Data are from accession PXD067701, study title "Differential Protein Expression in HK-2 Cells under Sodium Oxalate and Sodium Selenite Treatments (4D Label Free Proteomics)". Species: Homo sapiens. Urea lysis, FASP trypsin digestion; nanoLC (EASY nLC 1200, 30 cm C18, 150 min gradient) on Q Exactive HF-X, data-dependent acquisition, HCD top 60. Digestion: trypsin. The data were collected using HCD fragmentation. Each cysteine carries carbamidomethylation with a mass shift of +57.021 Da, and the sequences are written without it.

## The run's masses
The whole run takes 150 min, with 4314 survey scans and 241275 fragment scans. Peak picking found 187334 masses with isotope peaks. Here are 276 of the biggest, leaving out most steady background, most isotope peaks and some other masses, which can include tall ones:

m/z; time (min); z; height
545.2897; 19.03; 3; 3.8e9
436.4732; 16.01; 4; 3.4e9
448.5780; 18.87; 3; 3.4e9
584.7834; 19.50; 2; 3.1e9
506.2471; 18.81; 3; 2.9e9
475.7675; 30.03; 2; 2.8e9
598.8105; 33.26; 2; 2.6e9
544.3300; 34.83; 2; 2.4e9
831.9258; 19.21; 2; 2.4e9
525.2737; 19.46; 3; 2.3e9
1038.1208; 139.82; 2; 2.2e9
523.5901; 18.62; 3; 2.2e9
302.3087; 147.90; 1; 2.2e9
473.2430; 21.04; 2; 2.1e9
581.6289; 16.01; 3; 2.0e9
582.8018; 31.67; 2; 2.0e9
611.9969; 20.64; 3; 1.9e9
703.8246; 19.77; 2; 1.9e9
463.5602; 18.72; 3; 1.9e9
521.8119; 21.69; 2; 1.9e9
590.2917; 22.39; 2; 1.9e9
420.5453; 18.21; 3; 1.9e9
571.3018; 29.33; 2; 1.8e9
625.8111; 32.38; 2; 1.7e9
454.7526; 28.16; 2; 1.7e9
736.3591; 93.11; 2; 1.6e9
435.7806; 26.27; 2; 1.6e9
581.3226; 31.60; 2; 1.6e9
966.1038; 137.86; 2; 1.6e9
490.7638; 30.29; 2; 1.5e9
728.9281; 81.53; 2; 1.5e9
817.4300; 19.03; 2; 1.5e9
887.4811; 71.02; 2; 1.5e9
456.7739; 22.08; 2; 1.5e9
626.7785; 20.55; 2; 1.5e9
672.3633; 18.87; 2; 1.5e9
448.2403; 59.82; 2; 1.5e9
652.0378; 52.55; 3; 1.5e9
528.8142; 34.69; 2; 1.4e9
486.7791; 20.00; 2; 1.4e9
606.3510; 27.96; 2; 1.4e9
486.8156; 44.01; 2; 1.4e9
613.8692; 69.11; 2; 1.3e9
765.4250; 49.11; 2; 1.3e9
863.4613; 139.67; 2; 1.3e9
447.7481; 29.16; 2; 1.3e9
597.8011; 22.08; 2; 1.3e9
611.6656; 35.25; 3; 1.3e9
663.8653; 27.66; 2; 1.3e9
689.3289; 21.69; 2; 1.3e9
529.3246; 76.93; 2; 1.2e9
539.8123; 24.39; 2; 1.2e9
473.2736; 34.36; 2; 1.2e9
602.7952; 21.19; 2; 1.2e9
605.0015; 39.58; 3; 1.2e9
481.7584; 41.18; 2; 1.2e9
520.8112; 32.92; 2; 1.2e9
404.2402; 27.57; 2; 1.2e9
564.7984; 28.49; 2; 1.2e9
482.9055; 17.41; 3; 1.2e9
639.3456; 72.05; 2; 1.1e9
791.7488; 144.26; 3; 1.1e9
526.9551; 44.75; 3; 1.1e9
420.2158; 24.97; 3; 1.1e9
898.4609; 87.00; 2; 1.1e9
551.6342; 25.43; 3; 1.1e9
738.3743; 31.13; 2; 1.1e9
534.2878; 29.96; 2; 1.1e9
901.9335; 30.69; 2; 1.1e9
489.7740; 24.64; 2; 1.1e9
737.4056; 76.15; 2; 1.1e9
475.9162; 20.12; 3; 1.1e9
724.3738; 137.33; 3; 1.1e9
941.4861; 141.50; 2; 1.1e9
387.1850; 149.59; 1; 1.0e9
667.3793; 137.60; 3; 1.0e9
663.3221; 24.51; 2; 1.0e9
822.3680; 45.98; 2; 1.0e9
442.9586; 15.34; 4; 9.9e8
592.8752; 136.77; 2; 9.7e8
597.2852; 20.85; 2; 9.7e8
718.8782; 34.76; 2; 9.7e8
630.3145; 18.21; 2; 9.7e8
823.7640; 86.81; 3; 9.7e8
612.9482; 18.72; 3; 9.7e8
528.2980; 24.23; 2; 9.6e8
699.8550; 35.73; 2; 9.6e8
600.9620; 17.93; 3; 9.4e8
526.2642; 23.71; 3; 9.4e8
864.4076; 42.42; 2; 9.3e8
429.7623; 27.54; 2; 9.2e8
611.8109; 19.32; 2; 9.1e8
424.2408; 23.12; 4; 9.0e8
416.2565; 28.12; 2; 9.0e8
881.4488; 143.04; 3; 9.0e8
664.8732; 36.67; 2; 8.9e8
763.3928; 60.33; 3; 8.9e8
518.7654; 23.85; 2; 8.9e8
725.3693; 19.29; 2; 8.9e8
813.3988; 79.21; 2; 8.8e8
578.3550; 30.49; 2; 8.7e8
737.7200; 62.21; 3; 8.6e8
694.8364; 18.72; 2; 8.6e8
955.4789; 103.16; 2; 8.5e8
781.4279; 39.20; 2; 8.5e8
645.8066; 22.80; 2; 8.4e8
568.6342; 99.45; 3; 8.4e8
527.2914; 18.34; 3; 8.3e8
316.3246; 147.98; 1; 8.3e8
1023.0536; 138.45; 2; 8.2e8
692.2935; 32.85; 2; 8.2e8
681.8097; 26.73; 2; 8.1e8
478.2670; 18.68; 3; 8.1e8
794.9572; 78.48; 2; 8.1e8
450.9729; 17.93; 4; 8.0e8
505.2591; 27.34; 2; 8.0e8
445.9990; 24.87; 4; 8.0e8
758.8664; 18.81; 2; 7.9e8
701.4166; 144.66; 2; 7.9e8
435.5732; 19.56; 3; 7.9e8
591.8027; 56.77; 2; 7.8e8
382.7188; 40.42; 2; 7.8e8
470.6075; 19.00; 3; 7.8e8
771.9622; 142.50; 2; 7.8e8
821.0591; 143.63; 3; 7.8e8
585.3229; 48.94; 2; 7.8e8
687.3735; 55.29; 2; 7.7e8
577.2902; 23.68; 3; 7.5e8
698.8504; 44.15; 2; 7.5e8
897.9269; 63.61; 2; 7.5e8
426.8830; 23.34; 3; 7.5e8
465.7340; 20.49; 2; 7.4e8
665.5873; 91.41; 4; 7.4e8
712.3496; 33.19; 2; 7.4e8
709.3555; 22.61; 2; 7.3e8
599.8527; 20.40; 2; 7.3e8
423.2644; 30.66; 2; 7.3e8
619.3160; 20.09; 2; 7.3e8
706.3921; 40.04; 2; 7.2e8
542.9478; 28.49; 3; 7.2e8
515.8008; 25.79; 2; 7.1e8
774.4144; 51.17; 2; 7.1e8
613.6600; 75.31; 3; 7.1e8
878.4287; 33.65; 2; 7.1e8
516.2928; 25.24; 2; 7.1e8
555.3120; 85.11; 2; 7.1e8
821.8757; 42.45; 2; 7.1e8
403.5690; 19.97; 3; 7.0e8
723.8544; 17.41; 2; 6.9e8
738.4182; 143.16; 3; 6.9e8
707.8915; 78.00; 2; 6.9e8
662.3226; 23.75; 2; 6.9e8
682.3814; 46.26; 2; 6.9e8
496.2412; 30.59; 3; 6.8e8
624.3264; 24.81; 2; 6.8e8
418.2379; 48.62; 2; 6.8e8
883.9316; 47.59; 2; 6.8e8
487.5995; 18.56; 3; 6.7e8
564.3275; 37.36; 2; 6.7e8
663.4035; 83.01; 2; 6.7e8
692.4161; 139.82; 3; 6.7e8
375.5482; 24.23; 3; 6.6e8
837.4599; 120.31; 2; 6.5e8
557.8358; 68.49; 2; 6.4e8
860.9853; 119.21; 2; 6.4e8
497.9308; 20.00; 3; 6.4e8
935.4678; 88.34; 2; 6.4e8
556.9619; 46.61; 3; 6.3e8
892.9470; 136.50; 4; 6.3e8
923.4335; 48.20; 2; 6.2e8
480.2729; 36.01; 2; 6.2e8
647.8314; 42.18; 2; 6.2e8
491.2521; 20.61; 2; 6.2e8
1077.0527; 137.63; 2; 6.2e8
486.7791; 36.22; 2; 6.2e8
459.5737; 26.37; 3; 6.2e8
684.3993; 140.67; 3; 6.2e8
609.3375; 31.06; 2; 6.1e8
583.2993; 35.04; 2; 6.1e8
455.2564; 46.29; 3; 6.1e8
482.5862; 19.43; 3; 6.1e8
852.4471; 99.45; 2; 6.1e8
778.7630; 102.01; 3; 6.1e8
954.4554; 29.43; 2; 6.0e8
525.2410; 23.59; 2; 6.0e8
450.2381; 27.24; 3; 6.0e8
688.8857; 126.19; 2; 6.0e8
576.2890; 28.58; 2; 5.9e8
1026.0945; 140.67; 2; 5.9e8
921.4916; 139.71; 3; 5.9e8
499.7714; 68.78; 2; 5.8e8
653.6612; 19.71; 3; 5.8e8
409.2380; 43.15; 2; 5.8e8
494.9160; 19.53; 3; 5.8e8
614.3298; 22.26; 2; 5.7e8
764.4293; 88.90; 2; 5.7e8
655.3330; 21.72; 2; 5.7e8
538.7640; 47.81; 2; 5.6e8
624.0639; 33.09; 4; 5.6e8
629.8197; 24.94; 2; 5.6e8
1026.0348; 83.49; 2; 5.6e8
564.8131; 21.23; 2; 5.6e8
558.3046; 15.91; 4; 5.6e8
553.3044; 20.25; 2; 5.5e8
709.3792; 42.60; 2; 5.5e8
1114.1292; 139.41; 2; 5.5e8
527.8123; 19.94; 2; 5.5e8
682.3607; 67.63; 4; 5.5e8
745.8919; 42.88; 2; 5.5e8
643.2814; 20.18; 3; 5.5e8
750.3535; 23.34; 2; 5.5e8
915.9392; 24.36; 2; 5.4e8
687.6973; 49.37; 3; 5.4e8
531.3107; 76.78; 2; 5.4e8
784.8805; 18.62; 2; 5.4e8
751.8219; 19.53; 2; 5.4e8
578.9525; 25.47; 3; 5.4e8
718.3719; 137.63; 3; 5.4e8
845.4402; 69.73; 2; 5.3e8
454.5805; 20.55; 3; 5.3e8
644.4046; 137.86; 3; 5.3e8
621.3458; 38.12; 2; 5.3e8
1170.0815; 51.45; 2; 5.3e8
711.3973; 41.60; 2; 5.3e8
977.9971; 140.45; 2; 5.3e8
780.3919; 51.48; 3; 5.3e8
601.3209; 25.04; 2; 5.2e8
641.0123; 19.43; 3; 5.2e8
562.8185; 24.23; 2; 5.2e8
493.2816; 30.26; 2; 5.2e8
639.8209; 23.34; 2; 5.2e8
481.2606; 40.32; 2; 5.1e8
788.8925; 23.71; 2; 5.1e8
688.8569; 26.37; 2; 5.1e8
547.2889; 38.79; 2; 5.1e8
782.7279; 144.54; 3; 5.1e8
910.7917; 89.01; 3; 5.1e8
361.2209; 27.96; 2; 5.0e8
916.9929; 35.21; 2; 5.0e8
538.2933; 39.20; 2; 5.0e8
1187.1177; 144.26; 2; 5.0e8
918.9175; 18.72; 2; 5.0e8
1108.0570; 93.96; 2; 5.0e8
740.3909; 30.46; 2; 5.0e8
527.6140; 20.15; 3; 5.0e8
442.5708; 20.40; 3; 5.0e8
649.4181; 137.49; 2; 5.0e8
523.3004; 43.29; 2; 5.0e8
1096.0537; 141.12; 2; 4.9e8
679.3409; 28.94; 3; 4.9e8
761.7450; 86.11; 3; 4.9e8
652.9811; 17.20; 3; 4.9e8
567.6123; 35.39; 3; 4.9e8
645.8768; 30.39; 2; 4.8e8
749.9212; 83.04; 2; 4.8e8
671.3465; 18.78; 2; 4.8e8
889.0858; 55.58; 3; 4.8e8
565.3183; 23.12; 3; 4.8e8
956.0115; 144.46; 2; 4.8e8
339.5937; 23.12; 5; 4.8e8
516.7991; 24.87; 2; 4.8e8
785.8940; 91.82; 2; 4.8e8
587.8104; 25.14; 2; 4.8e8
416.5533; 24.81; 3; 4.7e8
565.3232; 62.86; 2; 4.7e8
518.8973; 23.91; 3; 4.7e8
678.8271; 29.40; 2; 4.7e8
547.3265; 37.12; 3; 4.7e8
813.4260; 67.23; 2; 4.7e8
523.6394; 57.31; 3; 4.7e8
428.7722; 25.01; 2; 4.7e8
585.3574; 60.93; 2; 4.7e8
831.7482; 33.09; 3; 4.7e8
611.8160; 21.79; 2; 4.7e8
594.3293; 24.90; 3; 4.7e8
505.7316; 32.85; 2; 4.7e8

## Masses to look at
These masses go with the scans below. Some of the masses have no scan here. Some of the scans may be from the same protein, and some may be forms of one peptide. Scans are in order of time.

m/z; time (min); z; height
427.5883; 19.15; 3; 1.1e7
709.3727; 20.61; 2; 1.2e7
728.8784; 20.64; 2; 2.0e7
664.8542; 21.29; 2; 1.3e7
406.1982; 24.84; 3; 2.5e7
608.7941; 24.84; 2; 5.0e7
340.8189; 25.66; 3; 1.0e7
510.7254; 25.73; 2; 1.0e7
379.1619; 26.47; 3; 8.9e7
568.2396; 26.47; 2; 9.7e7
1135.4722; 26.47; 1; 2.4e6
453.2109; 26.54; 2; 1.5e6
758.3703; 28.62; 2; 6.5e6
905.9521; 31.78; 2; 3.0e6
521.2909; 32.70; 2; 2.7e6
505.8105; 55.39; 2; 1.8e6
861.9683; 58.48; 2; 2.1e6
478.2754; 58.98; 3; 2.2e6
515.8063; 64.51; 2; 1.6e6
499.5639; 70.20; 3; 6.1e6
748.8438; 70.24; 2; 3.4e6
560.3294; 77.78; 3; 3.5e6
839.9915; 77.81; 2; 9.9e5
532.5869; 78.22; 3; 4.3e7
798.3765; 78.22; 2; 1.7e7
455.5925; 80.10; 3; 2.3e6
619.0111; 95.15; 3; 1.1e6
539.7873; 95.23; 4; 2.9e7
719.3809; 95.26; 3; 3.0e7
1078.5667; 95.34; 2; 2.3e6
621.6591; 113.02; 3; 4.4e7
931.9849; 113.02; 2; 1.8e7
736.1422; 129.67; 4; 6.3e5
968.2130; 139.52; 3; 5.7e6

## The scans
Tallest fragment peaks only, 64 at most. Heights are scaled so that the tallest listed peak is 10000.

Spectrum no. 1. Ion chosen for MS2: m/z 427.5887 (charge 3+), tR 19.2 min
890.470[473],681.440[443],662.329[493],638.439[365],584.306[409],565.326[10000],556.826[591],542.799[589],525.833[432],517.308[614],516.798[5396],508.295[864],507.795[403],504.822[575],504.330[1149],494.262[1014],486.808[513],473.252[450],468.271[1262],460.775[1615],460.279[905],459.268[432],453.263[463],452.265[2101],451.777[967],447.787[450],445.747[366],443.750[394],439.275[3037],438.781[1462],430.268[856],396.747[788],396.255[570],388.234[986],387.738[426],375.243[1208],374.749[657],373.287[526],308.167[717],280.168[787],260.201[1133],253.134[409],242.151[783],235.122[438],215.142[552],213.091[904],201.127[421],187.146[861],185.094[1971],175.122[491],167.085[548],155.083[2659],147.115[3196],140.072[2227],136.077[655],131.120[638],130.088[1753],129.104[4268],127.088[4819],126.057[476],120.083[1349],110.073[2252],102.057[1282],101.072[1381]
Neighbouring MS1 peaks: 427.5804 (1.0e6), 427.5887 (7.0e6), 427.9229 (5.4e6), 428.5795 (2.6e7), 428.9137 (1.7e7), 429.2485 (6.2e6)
Call: ETLQQHK(+43.01)LLK, 85%
Fragment matches: [(147.115, "y1"), (260.201, "y2"), (373.287, "y3"), (187.146, "y3^2"), (681.440, "y5"), (525.833, "y8^2"), (129.104, "y1-H2O"), (130.088, "y1-NH3"), (396.747, "y6-NH3^2"), (460.775, "y7-NH3^2"), (213.091, "b2-H2O"), (890.470, "b7-H2O"), (102.057, "a1"), (101.072, "immonium Q"), (110.073, "immonium H")]

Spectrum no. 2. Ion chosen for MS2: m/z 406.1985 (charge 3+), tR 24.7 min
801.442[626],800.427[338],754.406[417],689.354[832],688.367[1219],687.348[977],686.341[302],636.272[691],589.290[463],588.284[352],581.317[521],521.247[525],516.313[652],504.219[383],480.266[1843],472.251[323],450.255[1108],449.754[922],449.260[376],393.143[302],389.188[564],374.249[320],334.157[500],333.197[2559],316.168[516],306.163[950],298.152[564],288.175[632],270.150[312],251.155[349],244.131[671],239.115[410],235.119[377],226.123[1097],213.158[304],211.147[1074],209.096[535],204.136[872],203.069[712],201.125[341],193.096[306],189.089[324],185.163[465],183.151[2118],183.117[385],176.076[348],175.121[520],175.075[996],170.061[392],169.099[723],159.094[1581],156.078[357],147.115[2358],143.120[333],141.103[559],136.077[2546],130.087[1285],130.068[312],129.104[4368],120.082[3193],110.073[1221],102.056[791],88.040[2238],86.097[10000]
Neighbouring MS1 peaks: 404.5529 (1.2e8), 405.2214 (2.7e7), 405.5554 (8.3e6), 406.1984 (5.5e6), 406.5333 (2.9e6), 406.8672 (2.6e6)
Call: DKYNDTFWK, 99%
Fragment matches: [(147.115, "y1"), (333.197, "y2"), (480.266, "y3"), (581.317, "y4"), (244.131, "b2"), (521.247, "b4"), (636.272, "b5"), (129.104, "y1-H2O"), (130.087, "y1-NH3"), (316.168, "y2-NH3"), (226.123, "b2-H2O"), (389.188, "b3-H2O"), (504.219, "b4-NH3"), (88.040, "a1"), (393.143, "internal YND"), (120.082, "immonium F"), (136.077, "immonium Y"), (159.094, "immonium W")]

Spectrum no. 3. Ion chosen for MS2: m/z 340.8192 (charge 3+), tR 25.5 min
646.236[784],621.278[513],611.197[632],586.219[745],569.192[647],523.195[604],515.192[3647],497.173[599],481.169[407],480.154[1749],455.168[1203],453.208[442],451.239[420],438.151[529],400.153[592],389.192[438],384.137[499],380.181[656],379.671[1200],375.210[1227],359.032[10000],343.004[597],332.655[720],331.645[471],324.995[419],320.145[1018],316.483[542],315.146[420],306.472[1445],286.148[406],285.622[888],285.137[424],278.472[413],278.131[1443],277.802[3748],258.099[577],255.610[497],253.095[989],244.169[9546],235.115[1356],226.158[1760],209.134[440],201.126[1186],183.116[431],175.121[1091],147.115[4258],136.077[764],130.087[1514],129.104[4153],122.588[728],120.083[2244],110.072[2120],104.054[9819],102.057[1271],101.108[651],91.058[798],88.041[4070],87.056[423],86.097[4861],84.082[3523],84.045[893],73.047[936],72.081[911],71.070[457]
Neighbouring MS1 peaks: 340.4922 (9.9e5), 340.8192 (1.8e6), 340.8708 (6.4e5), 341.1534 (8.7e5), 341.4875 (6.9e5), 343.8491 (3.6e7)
Call: DFHDMMPK, 99%
Fragment matches: [(147.115, "y1"), (244.169, "y2"), (122.588, "y2^2"), (375.210, "y3"), (621.278, "y5"), (379.671, "y6^2"), (453.208, "y7^2"), (515.192, "b4"), (258.099, "b4^2"), (646.236, "b5"), (129.104, "y1-H2O"), (130.087, "y1-NH3"), (226.158, "y2-H2O"), (88.041, "a1"), (235.115, "a2"), (253.095, "internal HD"), (285.137, "internal FH"), (384.137, "internal HDM"), (84.082, "immonium K-NH3"), (101.108, "immonium K"), (104.054, "immonium M"), (110.072, "immonium H"), (120.083, "immonium F")]

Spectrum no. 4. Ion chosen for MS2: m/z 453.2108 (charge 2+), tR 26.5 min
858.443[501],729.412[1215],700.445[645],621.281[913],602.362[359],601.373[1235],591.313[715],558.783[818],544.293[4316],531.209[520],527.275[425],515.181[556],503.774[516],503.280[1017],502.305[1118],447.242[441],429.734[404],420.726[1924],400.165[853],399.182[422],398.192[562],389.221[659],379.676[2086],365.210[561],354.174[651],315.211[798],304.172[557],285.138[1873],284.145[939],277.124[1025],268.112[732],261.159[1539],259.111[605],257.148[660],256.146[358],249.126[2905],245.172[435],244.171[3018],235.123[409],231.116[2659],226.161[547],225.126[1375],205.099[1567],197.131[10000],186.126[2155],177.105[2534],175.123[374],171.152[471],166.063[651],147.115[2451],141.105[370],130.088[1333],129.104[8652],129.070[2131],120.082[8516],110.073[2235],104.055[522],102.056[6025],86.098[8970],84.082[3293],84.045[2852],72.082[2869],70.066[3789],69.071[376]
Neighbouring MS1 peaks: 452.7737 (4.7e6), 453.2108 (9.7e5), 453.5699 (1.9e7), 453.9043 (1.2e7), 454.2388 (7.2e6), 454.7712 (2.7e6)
Relative to scan 3, the neutral mass is about 115.03 Da lighter. Shared peaks include scan 3's y1, y2, y5 and y6^2. Moved by the same mass: that scan's b4 to 400.165 (b3 here), b5 to 531.209 (b4 here).
Call: FHDMMPK, 75%
Fragment matches: [(147.115, "y1"), (244.171, "y2"), (621.281, "y5"), (379.676, "y6^2"), (285.138, "b2"), (400.165, "b3"), (531.209, "b4"), (129.104, "y1-H2O"), (130.088, "y1-NH3"), (515.181, "internal HDMM"), (70.066, "immonium P"), (84.082, "immonium K-NH3"), (104.055, "immonium M"), (110.073, "immonium H"), (120.082, "immonium F")]

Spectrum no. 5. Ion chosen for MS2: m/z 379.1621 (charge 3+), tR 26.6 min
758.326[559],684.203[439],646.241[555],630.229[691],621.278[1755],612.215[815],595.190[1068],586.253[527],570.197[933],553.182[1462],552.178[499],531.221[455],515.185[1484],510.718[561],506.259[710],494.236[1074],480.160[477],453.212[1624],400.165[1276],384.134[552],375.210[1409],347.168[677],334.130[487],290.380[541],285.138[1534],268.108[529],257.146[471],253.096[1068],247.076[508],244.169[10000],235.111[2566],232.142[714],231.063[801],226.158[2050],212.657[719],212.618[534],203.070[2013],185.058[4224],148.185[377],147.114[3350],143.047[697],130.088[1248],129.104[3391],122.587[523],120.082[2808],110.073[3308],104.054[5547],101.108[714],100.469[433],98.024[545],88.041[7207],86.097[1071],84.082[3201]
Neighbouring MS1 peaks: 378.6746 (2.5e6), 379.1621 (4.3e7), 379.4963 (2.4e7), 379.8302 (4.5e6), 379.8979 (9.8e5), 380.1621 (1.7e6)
Compared with scan 3, the neutral mass is about 115.03 Da heavier. The peaks in common include that scan's y1, y2, y2^2, y3, y5 and y7^2. Moved by the same mass: scan 3's b4 to 630.229 (b5 here).
Call: DDFHDMMPK, 99%
Fragment matches: [(147.114, "y1"), (244.169, "y2"), (122.587, "y2^2"), (375.210, "y3"), (506.259, "y4"), (621.278, "y5"), (758.326, "y6"), (453.212, "y7^2"), (510.718, "y8^2"), (231.063, "b2"), (515.185, "b4"), (630.229, "b5"), (129.104, "y1-H2O"), (130.088, "y1-NH3"), (226.158, "y2-H2O"), (612.215, "b5-H2O"), (88.041, "a1"), (203.070, "a2"), (247.076, "internal DM"), (253.096, "internal HD"), (285.138, "internal FH"), (384.134, "internal HDM"), (400.165, "internal DFH"), (84.082, "immonium K-NH3"), (101.108, "immonium K"), (104.054, "immonium M"), (110.073, "immonium H"), (120.082, "immonium F")]

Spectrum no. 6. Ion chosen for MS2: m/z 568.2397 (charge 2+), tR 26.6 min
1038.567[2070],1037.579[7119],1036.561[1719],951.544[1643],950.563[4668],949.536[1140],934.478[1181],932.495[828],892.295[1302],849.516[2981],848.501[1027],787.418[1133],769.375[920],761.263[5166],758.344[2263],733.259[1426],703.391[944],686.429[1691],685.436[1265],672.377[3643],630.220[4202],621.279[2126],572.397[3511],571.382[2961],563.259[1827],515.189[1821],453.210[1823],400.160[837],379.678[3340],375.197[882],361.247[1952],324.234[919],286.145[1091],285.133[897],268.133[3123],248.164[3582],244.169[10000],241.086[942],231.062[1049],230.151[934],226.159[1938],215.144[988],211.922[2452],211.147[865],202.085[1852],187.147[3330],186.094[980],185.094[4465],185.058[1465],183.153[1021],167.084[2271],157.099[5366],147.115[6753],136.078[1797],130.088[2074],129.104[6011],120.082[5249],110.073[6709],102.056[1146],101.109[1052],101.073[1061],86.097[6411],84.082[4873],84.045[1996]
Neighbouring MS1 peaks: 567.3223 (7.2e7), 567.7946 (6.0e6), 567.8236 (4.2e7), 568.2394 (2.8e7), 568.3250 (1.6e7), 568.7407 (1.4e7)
The same neutral mass as scan 5, at another charge and at about the same time. Recurring here: scan 5's b2, b4, b5, y1, y2, y5 and y7^2.
Call: DDFHDMMPK, 99%
Fragment matches: [(147.115, "y1"), (244.169, "y2"), (621.279, "y5"), (758.344, "y6"), (379.678, "y6^2"), (453.210, "y7^2"), (231.062, "b2"), (515.189, "b4"), (630.220, "b5"), (761.263, "b6"), (892.295, "b7"), (129.104, "y1-H2O"), (130.088, "y1-NH3"), (226.159, "y2-H2O"), (84.082, "immonium K-NH3"), (101.109, "immonium K"), (110.073, "immonium H"), (120.082, "immonium F")]

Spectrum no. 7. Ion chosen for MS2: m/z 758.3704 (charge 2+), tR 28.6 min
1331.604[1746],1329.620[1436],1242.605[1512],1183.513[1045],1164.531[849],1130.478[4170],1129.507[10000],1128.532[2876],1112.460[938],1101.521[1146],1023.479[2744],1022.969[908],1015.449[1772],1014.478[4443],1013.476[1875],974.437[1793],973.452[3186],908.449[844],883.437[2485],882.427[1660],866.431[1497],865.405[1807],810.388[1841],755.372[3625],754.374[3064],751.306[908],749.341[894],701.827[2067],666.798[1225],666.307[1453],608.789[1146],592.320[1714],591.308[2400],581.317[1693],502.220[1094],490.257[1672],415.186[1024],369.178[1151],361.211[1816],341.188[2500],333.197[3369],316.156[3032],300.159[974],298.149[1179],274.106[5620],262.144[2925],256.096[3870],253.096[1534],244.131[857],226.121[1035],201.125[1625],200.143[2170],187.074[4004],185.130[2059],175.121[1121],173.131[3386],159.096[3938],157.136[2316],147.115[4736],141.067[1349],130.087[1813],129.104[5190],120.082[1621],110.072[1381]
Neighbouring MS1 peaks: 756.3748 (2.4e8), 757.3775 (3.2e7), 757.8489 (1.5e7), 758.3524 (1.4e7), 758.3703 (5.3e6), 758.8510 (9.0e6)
Against scan 2, the neutral mass is about 299.15 Da heavier. Recurring here: that scan's y1, y2 and y4.
Call: IADDKYNDTFWK, 99%
Fragment matches: [(147.115, "y1"), (333.197, "y2"), (581.317, "y4"), (810.388, "y6"), (973.452, "y7"), (608.789, "y9^2"), (1331.604, "y10"), (666.307, "y10^2"), (701.827, "y11^2"), (185.130, "b2"), (300.159, "b3"), (415.186, "b4"), (129.104, "y1-H2O"), (130.087, "y1-NH3"), (157.136, "a2"), (120.082, "immonium F"), (159.096, "immonium W")]

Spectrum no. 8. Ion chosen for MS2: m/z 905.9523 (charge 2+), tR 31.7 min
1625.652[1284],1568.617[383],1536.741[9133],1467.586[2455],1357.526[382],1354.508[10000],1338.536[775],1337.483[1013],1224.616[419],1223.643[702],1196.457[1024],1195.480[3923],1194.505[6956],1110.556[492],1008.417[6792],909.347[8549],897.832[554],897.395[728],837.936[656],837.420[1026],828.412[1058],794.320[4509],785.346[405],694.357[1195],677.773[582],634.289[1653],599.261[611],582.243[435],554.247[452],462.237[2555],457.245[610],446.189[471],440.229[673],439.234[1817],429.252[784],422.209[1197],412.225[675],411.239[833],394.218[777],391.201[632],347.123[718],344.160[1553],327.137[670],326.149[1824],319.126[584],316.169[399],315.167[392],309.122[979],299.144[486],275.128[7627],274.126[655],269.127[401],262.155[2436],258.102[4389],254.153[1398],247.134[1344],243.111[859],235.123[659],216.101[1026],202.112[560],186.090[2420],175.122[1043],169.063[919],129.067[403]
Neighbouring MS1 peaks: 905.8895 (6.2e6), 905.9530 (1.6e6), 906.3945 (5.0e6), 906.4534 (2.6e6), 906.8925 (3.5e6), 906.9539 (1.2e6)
Call: HHPTDITSLDQYVER, 80%
Fragment matches: [(175.122, "y1"), (694.357, "y5"), (1110.556, "y9"), (1223.643, "y10"), (837.420, "y14^2"), (275.128, "b2"), (828.412, "y14-H2O^2"), (247.134, "a2"), (391.201, "internal QYV")]

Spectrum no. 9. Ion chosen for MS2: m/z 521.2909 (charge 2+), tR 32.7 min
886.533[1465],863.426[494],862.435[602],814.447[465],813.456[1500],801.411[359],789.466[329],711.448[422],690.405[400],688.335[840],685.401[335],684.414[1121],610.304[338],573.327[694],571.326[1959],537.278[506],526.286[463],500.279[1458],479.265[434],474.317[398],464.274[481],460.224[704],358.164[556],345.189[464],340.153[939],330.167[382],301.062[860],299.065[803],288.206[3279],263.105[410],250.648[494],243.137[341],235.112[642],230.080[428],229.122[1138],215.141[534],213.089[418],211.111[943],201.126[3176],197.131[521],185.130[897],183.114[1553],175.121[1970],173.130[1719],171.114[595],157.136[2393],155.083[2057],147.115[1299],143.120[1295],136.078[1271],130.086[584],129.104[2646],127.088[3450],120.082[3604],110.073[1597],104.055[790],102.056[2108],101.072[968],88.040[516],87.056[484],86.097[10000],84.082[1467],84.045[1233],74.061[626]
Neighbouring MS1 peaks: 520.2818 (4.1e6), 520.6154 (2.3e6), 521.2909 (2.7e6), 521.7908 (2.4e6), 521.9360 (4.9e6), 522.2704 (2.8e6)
Call: EVEIAPDIR, 99%
Fragment matches: [(175.121, "y1"), (288.206, "y2"), (250.648, "y4^2"), (571.326, "y5"), (684.414, "y6"), (813.456, "y7"), (229.122, "b2"), (358.164, "b3"), (211.111, "b2-H2O"), (340.153, "b3-H2O"), (102.056, "a1"), (201.126, "a2"), (330.167, "a3"), (157.136, "internal IA-CO"), (185.130, "internal IA"), (213.089, "internal PD"), (215.141, "internal EI-CO"), (243.137, "internal EI"), (84.045, "immonium E-H2O"), (86.097, "immonium L/I"), (88.040, "immonium D")]

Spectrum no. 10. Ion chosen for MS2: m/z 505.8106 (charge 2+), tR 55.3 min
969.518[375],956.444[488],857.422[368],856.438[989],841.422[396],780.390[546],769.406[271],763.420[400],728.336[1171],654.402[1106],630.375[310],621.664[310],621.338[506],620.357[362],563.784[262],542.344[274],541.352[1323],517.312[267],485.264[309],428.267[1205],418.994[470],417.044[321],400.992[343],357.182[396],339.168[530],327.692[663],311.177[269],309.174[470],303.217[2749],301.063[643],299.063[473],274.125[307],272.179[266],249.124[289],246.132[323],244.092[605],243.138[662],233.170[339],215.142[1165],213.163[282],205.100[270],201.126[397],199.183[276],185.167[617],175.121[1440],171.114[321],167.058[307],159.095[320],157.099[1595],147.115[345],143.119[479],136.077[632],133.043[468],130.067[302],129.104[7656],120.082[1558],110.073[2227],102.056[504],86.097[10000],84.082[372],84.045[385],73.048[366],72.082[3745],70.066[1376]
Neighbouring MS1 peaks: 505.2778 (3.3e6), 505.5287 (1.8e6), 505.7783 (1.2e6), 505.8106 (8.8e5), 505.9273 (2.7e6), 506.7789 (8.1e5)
Call: ENLLLGVPR, 35%; ENILLGVPR, 35%
Fragment matches (first sequence): [(175.121, "y1"), (428.267, "y4"), (541.352, "y5"), (357.182, "b3"), (339.168, "b3-H2O"), (102.056, "a1"), (70.066, "immonium P"), (72.082, "immonium V"), (84.045, "immonium E-H2O"), (86.097, "immonium L/I")]

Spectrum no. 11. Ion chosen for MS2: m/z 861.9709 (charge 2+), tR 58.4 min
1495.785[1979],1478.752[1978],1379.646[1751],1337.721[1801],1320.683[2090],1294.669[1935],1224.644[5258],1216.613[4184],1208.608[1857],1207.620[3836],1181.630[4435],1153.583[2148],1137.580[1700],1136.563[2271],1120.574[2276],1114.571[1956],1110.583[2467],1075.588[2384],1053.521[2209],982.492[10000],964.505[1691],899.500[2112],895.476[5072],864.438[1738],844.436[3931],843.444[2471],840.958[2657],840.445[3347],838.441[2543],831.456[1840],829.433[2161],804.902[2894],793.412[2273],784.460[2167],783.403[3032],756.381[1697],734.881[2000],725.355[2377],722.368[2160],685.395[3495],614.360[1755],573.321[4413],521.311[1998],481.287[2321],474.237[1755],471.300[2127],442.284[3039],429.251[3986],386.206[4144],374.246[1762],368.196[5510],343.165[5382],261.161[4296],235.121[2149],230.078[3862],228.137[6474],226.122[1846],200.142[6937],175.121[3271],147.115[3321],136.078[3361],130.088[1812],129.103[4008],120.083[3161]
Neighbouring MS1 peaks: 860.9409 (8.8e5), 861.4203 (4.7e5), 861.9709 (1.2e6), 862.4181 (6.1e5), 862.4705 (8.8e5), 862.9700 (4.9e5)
Call: NLGTIAK(+43.01)SGTSEFLNK, 90%
Fragment matches: [(147.115, "y1"), (261.161, "y2"), (374.246, "y3"), (521.311, "y4"), (838.441, "y7"), (895.476, "y8"), (982.492, "y9"), (1153.583, "y10"), (1224.644, "y11"), (1337.721, "y12"), (1495.785, "y14"), (228.137, "b2"), (386.206, "b4"), (129.103, "y1-H2O"), (130.088, "y1-NH3"), (1136.563, "y10-NH3"), (1207.620, "y11-NH3"), (1320.683, "y12-NH3"), (1478.752, "y14-NH3"), (368.196, "b4-H2O"), (481.287, "b5-H2O"), (200.142, "a2"), (120.083, "immonium F")]

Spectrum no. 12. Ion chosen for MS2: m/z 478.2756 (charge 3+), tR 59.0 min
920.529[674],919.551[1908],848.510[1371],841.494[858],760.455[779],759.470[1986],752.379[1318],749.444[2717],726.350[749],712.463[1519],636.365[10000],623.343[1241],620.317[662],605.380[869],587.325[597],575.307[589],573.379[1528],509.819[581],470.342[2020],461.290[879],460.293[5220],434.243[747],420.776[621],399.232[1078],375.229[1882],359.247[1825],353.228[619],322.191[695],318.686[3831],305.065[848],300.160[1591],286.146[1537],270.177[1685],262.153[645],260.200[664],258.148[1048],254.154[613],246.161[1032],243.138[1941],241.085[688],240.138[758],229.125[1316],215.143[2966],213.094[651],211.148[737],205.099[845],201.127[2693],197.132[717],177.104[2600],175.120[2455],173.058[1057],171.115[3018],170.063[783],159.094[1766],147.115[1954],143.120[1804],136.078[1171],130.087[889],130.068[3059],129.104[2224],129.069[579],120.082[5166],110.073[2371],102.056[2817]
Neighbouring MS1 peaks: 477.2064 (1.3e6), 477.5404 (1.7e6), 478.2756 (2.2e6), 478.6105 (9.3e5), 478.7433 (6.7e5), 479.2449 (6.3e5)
Call: DGLEVAVLPHNIR, 99%
Fragment matches: [(175.120, "y1"), (636.365, "y5"), (318.686, "y5^2"), (749.444, "y6"), (375.229, "y6^2"), (848.510, "y7"), (919.551, "y8"), (509.819, "y9^2"), (173.058, "b2"), (286.146, "b3"), (258.148, "a3"), (300.160, "internal GLE"), (399.232, "internal GLEV"), (102.056, "immonium E"), (110.073, "immonium H")]

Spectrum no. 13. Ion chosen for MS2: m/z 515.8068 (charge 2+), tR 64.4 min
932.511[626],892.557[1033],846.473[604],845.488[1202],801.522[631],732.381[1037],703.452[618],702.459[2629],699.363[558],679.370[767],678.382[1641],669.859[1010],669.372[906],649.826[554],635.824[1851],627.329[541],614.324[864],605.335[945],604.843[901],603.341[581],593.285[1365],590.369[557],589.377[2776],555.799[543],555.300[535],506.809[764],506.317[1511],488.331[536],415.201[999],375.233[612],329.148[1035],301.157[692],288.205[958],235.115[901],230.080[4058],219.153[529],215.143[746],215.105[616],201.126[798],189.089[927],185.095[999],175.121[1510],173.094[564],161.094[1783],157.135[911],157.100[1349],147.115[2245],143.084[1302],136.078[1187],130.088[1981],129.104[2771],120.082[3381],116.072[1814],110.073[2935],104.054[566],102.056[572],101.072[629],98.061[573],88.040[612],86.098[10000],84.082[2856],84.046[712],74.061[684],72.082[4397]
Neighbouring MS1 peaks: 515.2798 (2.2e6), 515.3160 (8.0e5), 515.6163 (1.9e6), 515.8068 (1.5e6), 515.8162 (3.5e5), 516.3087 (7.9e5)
Call: DNVLTLSLR, 99%
Fragment matches: [(175.121, "y1"), (288.205, "y2"), (375.233, "y3"), (488.331, "y4"), (589.377, "y5"), (702.459, "y6"), (801.522, "y7"), (230.080, "b2"), (329.148, "b3"), (88.040, "a1"), (301.157, "a3"), (72.082, "immonium V"), (74.061, "immonium T"), (86.098, "immonium L/I")]

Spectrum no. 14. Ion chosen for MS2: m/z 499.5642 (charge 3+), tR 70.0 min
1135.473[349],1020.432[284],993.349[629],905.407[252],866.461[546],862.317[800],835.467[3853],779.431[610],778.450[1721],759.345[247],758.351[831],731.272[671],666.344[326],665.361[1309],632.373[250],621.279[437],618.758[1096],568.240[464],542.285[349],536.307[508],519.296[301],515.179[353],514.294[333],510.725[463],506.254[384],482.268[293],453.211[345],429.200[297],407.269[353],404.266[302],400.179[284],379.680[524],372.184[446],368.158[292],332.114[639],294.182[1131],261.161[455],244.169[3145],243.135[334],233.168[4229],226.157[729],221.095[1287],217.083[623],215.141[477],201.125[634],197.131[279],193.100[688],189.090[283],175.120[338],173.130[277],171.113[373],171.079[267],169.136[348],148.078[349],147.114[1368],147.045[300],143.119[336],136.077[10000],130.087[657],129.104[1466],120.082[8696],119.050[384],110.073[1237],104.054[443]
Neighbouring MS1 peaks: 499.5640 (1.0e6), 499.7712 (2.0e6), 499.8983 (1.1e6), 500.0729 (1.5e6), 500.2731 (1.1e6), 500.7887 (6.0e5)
Against scan 6, the neutral mass is about 361.21 Da heavier. The peaks in common include scan 6's y1, y2, y5, y6, y6^2 and y7^2.
Call: FITDDFHDMMPK, 99%
Fragment matches: [(147.114, "y1"), (244.169, "y2"), (506.254, "y4"), (621.279, "y5"), (758.351, "y6"), (379.680, "y6^2"), (905.407, "y7"), (453.211, "y7^2"), (1020.432, "y8"), (510.725, "y8^2"), (1135.473, "y9"), (568.240, "y9^2"), (618.758, "y10^2"), (261.161, "b2"), (129.104, "y1-H2O"), (130.087, "y1-NH3"), (226.157, "y2-H2O"), (233.168, "a2"), (332.114, "internal TDD"), (515.179, "internal HDMM"), (104.054, "immonium M"), (110.073, "immonium H"), (120.082, "immonium F")]

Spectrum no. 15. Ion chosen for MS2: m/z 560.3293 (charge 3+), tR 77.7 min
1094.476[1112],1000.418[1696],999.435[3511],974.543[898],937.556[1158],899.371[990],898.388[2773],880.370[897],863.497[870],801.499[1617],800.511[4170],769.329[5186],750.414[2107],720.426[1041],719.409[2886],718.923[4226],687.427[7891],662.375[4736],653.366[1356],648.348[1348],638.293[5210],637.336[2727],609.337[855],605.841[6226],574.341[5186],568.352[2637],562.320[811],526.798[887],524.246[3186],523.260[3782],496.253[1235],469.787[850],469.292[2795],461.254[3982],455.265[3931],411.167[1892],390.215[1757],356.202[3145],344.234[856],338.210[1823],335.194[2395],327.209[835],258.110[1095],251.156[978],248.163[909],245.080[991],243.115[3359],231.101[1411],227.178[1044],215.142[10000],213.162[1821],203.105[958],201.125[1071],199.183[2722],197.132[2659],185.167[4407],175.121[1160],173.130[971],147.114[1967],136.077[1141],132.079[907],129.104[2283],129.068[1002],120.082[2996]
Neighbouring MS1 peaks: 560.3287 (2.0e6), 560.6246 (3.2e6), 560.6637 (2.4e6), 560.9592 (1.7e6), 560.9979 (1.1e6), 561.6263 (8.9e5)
Call: EILLSADHIIIATGGR, 99%
Fragment matches: [(175.121, "y1"), (390.215, "y4"), (461.254, "y5"), (574.341, "y6"), (687.427, "y7"), (800.511, "y8"), (937.556, "y9"), (469.292, "y9^2"), (526.798, "y10^2"), (562.320, "y11^2"), (605.841, "y12^2"), (662.375, "y13^2"), (718.923, "y14^2"), (653.366, "y13-H2O^2"), (338.210, "b3-H2O"), (974.543, "b9-H2O"), (215.142, "a2"), (411.167, "internal SADH")]

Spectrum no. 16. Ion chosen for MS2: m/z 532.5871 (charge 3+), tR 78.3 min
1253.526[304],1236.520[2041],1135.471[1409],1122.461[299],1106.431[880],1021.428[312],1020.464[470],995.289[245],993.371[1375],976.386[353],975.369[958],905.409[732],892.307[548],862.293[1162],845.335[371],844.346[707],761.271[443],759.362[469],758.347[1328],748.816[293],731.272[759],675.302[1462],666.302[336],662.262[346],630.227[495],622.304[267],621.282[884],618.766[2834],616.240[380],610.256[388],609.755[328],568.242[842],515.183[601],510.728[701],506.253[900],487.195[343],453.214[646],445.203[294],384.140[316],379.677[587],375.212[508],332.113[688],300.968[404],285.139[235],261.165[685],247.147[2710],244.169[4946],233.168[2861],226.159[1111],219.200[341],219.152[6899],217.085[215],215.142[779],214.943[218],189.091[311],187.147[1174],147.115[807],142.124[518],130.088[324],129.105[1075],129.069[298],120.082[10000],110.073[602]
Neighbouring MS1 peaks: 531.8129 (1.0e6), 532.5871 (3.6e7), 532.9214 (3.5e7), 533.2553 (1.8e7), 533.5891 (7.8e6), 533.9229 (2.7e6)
Against scan 14, this peptide measures about 99.07 Da heavier. The peaks in common include that scan's y6, y6^2, y7, y7^2, y8^2, y9, y9^2 and y10^2.
Call: VFITDDFHDMMPK, 99%
Fragment matches: [(147.115, "y1"), (244.169, "y2"), (375.212, "y3"), (506.253, "y4"), (621.282, "y5"), (758.347, "y6"), (379.677, "y6^2"), (905.409, "y7"), (453.214, "y7^2"), (510.728, "y8^2"), (1135.471, "y9"), (568.242, "y9^2"), (1236.520, "y10"), (618.766, "y10^2"), (675.302, "y11^2"), (247.147, "b2"), (129.105, "y1-H2O"), (130.088, "y1-NH3"), (226.159, "y2-H2O"), (609.755, "y10-H2O^2"), (610.256, "y10-NH3^2"), (666.302, "y11-H2O^2"), (219.152, "a2"), (187.147, "internal IT-CO"), (189.091, "internal TD-CO"), (215.142, "internal IT"), (217.085, "internal TD"), (233.168, "internal FI-CO"), (261.165, "internal FI"), (285.139, "internal FH"), (332.113, "internal TDD"), (384.140, "internal HDM"), (515.183, "internal HDMM"), (110.073, "immonium H"), (120.082, "immonium F")]

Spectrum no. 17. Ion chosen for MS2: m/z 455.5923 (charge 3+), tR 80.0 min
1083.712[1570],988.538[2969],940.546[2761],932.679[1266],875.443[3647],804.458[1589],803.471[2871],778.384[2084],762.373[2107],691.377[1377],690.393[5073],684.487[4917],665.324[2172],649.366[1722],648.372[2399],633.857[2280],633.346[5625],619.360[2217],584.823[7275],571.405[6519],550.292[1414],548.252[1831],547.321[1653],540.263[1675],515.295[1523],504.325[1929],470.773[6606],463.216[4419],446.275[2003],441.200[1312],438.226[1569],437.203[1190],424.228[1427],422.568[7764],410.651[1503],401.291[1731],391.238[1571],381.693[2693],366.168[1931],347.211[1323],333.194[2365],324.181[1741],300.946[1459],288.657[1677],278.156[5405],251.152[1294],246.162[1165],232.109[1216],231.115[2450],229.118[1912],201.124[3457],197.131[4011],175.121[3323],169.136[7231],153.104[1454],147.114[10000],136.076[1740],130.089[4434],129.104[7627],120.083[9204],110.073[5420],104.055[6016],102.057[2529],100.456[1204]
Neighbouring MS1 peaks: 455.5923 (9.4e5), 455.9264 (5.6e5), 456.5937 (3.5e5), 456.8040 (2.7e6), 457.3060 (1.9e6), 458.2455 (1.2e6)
Call: VPPMHLADILMK, 99%
Fragment matches: [(147.114, "y1"), (278.156, "y2"), (391.238, "y3"), (504.325, "y4"), (619.360, "y5"), (690.393, "y6"), (803.471, "y7"), (940.546, "y8"), (470.773, "y8^2"), (584.823, "y10^2"), (633.346, "y11^2"), (422.568, "y11^3"), (197.131, "b2"), (129.104, "y1-H2O"), (130.089, "y1-NH3"), (169.136, "a2"), (463.216, "internal PPMH"), (104.055, "immonium M"), (110.073, "immonium H")]

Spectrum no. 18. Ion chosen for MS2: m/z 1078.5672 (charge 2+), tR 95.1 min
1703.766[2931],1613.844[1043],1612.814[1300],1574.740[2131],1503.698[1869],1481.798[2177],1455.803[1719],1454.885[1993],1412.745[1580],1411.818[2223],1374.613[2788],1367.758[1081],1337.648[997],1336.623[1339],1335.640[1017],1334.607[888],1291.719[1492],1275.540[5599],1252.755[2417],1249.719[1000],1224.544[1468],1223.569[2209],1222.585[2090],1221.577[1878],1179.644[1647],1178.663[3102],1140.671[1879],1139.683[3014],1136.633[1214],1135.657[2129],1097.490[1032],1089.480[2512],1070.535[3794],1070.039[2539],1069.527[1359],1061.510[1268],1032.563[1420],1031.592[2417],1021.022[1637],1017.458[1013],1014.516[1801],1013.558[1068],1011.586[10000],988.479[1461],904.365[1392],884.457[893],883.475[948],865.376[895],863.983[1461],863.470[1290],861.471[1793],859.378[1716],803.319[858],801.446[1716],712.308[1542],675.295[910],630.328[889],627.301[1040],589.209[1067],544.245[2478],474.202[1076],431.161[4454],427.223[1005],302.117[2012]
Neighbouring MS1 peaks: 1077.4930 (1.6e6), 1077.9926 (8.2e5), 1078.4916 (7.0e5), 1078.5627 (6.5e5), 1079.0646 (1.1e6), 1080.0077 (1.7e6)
Call: DWELMNDIKPIWQRPSK, 99%
Fragment matches: [(801.446, "y6"), (1011.586, "y8"), (1139.683, "y9"), (1252.755, "y10"), (1367.758, "y11"), (1481.798, "y12"), (863.470, "y14^2"), (1021.022, "y16^2"), (302.117, "b2"), (431.161, "b3"), (544.245, "b4"), (675.295, "b5"), (904.365, "b7"), (1017.458, "b8"), (1337.648, "b11-H2O"), (1069.527, "precursor-H2O^2"), (1070.039, "precursor-NH3^2"), (1070.535, "precursor-NH3^2 iso1")]

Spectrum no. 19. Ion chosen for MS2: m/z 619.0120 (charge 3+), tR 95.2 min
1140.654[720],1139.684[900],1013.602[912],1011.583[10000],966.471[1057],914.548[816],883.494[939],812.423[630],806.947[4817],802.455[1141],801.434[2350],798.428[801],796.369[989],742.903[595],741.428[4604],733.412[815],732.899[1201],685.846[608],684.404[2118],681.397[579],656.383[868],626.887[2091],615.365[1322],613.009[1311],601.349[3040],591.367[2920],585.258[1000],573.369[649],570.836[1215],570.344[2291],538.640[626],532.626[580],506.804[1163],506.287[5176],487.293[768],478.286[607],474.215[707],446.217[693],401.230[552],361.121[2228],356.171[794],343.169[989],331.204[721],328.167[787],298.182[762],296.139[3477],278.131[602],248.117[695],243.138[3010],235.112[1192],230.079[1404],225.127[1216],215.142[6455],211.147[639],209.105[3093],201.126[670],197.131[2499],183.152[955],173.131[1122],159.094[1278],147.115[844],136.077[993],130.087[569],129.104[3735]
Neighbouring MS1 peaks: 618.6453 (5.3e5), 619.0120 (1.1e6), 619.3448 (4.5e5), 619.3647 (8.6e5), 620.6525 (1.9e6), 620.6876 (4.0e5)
Compared with scan 18, the neutral mass is about 301.11 Da lighter. The peaks in common include that scan's y6, y8 and y9. Shifted by that mass: scan 18's b4 to 243.138 (b2 here).
Call: ELMNDIKPIWQRPSK, 99%
Fragment matches: [(147.115, "y1"), (331.204, "y3"), (615.365, "y5"), (801.434, "y6"), (401.230, "y6^2"), (914.548, "y7"), (1011.583, "y8"), (506.287, "y8^2"), (1139.684, "y9"), (570.344, "y9^2"), (626.887, "y10^2"), (684.404, "y11^2"), (741.428, "y12^2"), (806.947, "y13^2"), (243.138, "b2"), (129.104, "y1-H2O"), (130.087, "y1-NH3"), (732.899, "y12-NH3^2"), (798.428, "y13-NH3^2"), (225.127, "b2-H2O"), (356.171, "b3-H2O"), (215.142, "a2"), (613.009, "precursor-H2O^3"), (183.152, "internal PI-CO"), (211.147, "internal PI"), (230.079, "internal ND"), (343.169, "internal NDI"), (361.121, "internal MND"), (159.094, "immonium W")]

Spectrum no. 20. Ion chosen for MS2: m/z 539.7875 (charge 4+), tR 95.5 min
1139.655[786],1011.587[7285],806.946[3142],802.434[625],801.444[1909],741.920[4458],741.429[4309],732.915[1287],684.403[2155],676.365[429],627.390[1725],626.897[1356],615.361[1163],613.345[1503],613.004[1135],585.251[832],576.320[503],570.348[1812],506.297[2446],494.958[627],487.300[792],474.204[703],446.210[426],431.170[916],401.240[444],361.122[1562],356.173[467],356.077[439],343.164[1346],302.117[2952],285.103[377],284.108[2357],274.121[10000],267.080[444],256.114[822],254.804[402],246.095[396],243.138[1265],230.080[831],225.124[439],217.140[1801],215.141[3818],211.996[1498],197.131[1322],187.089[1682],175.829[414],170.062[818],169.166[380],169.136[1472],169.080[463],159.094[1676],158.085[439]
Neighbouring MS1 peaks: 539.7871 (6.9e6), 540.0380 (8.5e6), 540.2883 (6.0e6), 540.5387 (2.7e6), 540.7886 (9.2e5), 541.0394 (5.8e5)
The same neutral mass as scan 18, at another charge and at about the same time. Recurring here: that scan's b2, b3, y6 and y8.
Call: DWELMNDIKPIWQRPSK, 99%
Fragment matches: [(487.300, "y4"), (615.361, "y5"), (801.444, "y6"), (1011.587, "y8"), (506.297, "y8^2"), (570.348, "y9^2"), (626.897, "y10^2"), (684.403, "y11^2"), (741.429, "y12^2"), (806.946, "y13^2"), (302.117, "b2"), (431.170, "b3"), (732.915, "y12-NH3^2"), (284.108, "b2-H2O"), (274.121, "a2"), (215.141, "internal EL-CO"), (230.080, "internal ND"), (243.138, "internal EL"), (246.095, "internal MN"), (343.164, "internal NDI"), (361.122, "internal MND"), (159.094, "immonium W")]

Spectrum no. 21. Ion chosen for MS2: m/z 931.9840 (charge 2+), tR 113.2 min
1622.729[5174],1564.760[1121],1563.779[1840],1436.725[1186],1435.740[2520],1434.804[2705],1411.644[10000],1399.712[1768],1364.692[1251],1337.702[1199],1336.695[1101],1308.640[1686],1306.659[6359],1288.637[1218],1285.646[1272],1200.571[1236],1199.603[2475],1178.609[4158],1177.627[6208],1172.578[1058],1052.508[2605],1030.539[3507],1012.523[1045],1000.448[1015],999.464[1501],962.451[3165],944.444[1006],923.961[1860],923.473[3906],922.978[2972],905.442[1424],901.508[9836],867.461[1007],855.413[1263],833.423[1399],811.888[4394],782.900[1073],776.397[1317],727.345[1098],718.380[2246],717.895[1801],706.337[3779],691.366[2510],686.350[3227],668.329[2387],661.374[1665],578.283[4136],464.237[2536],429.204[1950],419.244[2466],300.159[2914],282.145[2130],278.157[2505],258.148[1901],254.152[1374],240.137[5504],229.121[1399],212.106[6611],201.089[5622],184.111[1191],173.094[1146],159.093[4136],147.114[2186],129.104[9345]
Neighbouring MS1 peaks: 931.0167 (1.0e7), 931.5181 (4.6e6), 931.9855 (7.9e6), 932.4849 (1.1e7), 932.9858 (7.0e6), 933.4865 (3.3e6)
Call: EAVEKEFEPLLNWMK, 99%
Fragment matches: [(147.114, "y1"), (278.157, "y2"), (464.237, "y3"), (578.283, "y4"), (691.366, "y5"), (901.508, "y7"), (1030.539, "y8"), (1177.627, "y9"), (1306.659, "y10"), (717.895, "y11^2"), (1563.779, "y12"), (867.461, "y14^2"), (201.089, "b2"), (300.159, "b3"), (429.204, "b4"), (686.350, "b6"), (833.423, "b7"), (962.451, "b8"), (1172.578, "b10"), (1399.712, "b12"), (129.104, "y1-H2O"), (1012.523, "y8-H2O"), (1288.637, "y10-H2O"), (282.145, "b3-H2O"), (668.329, "b6-H2O"), (944.444, "b8-H2O"), (173.094, "a2"), (922.978, "precursor-H2O^2"), (923.473, "precursor-NH3^2"), (229.121, "internal VE"), (240.137, "internal EK-H2O"), (258.148, "internal EK"), (159.093, "immonium W")]
Probably co-isolated: KIPNPDFFEDLEPFR, charge 2, m/z 932.48; its peaks: y3 419.244, y5 661.374, y6 776.397, y7 905.442

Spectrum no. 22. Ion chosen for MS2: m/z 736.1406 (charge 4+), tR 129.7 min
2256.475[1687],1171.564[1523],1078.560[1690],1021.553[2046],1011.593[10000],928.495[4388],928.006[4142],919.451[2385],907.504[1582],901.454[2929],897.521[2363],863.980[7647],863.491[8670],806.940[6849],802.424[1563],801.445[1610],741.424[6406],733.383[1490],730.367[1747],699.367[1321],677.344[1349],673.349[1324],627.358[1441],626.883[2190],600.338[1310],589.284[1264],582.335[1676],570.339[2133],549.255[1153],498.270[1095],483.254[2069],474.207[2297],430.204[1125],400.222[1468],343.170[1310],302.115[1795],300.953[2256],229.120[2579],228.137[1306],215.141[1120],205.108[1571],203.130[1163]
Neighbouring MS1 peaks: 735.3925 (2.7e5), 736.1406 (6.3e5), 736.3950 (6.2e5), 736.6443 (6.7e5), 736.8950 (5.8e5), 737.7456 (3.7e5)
Against scan 20, the neutral mass is about 785.41 Da heavier. The peaks in common include scan 20's y6, y8, y9^2, y10^2, y12^2 and y13^2.
Call: VEK(+43.01)TVWDWELMNDIKPIWQRPSK, 85%
Fragment matches: [(801.445, "y6"), (1011.593, "y8"), (570.339, "y9^2"), (626.883, "y10^2"), (741.424, "y12^2"), (806.940, "y13^2"), (863.491, "y14^2"), (928.006, "y15^2"), (1078.560, "y17^2"), (229.120, "b2"), (400.222, "b3"), (600.338, "b5"), (901.454, "b7"), (483.254, "b4-H2O"), (582.335, "b5-H2O"), (302.115, "internal WD"), (474.207, "internal LMND")]

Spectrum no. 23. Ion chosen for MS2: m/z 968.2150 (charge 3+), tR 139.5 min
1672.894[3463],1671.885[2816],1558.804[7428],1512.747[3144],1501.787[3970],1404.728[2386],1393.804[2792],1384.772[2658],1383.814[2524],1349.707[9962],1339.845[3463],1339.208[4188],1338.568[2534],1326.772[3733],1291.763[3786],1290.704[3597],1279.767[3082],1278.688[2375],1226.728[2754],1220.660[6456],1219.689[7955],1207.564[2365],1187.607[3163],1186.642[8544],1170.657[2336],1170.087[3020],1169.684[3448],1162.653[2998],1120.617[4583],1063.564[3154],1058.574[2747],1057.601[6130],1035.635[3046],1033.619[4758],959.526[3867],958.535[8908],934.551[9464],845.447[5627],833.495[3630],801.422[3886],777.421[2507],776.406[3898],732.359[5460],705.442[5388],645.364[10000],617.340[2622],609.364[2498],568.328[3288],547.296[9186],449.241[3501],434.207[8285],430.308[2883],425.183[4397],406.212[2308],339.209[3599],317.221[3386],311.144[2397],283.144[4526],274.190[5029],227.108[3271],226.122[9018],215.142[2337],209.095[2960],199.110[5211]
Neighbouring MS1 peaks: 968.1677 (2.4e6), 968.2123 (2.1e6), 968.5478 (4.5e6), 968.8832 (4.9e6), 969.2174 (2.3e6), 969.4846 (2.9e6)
Call: EPPQLVLGLHFLGPNAGEVTQGFALGIK, 99%
Fragment matches: [(317.221, "y3"), (430.308, "y4"), (705.442, "y7"), (833.495, "y8"), (934.551, "y9"), (1033.619, "y10"), (1162.653, "y11"), (1219.689, "y12"), (1290.704, "y13"), (1404.728, "y14"), (1501.787, "y15"), (1558.804, "y16"), (1671.885, "y17"), (1063.564, "y21^2"), (227.108, "b2"), (209.095, "b2-H2O"), (434.207, "b4-H2O"), (547.296, "b5-H2O"), (1326.772, "b12-H2O"), (1383.814, "b13-H2O"), (1384.772, "b13-NH3"), (199.110, "a2"), (283.144, "internal PNA"), (1672.894, "y17 iso1")]

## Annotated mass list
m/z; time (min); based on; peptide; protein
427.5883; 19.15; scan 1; ETLQQHK(+43.01)LLK; HSP90B1 (or a close relative)
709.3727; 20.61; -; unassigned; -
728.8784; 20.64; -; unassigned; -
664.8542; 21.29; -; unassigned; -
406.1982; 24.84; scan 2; DKYNDTFWK; HSP90B1
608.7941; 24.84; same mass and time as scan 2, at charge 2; DKYNDTFWK; HSP90B1
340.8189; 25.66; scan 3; DFHDMMPK; HSP90B1
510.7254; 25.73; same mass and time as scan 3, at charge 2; DFHDMMPK; HSP90B1
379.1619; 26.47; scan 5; DDFHDMMPK; HSP90B1
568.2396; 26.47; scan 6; DDFHDMMPK; HSP90B1
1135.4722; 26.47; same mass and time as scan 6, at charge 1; DDFHDMMPK; HSP90B1
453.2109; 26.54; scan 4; FHDMMPK (uncertain); HSP90B1, if the peptide is right
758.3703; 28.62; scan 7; IADDKYNDTFWK; HSP90B1
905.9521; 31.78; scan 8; HHPTDITSLDQYVER (uncertain); HSP90B1, if the peptide is right
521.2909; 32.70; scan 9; EVEIAPDIR; PDCD11
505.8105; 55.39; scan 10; ENLLLGVPR (only a guess); PKD2 (or a close relative), if the peptide is right
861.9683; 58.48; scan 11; NLGTIAK(+43.01)SGTSEFLNK; HSP90B1
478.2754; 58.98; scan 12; DGLEVAVLPHNIR; PDCD11
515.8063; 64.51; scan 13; DNVLTLSLR; PDCD11
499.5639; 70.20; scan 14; FITDDFHDMMPK; HSP90B1
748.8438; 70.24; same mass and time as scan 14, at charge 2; FITDDFHDMMPK; HSP90B1
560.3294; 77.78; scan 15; EILLSADHIIIATGGR; TXNRD2
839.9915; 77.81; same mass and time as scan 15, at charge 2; EILLSADHIIIATGGR; TXNRD2
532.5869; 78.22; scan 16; VFITDDFHDMMPK; HSP90B1
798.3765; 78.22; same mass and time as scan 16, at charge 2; VFITDDFHDMMPK; HSP90B1
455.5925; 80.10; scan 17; VPPMHLADILMK; PDCD11
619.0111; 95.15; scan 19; ELMNDIKPIWQRPSK; HSP90B1
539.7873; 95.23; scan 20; DWELMNDIKPIWQRPSK; HSP90B1
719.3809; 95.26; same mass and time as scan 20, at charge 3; DWELMNDIKPIWQRPSK; HSP90B1
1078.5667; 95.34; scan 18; DWELMNDIKPIWQRPSK; HSP90B1
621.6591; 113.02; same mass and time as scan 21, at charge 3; EAVEKEFEPLLNWMK; HSP90B1
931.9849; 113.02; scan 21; EAVEKEFEPLLNWMK; HSP90B1
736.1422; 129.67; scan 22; VEK(+43.01)TVWDWELMNDIKPIWQRPSK; HSP90B1
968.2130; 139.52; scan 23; EPPQLVLGLHFLGPNAGEVTQGFALGIK; TXNRD2

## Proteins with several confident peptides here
- Scans 1, 2, 3, 5, 6, 7, 11, 14, 16, 18, 19, 20, 21 and 22: 12 peptides of Endoplasmin (HSP90B1, P14625). These scans cover residues 162-177, 326-348, 416-428, 449-458, 475-486 and 609-623 of its 803 residues. 1 of the peptides could also come from a close relative. Scans 4 and 8 may belong here too.
- Scans 9, 12, 13 and 17: 4 peptides of Protein RRP5 homolog (PDCD11, Q14690). These scans cover residues 480-491, 649-661, 1167-1175 and 1290-1298 of its 1871 residues.
- Scans 15 and 23: 2 peptides of Thioredoxin reductase 2, mitochondrial (TXNRD2, Q9NNW7). These scans cover residues 176-191 and 455-482 of its 524 residues.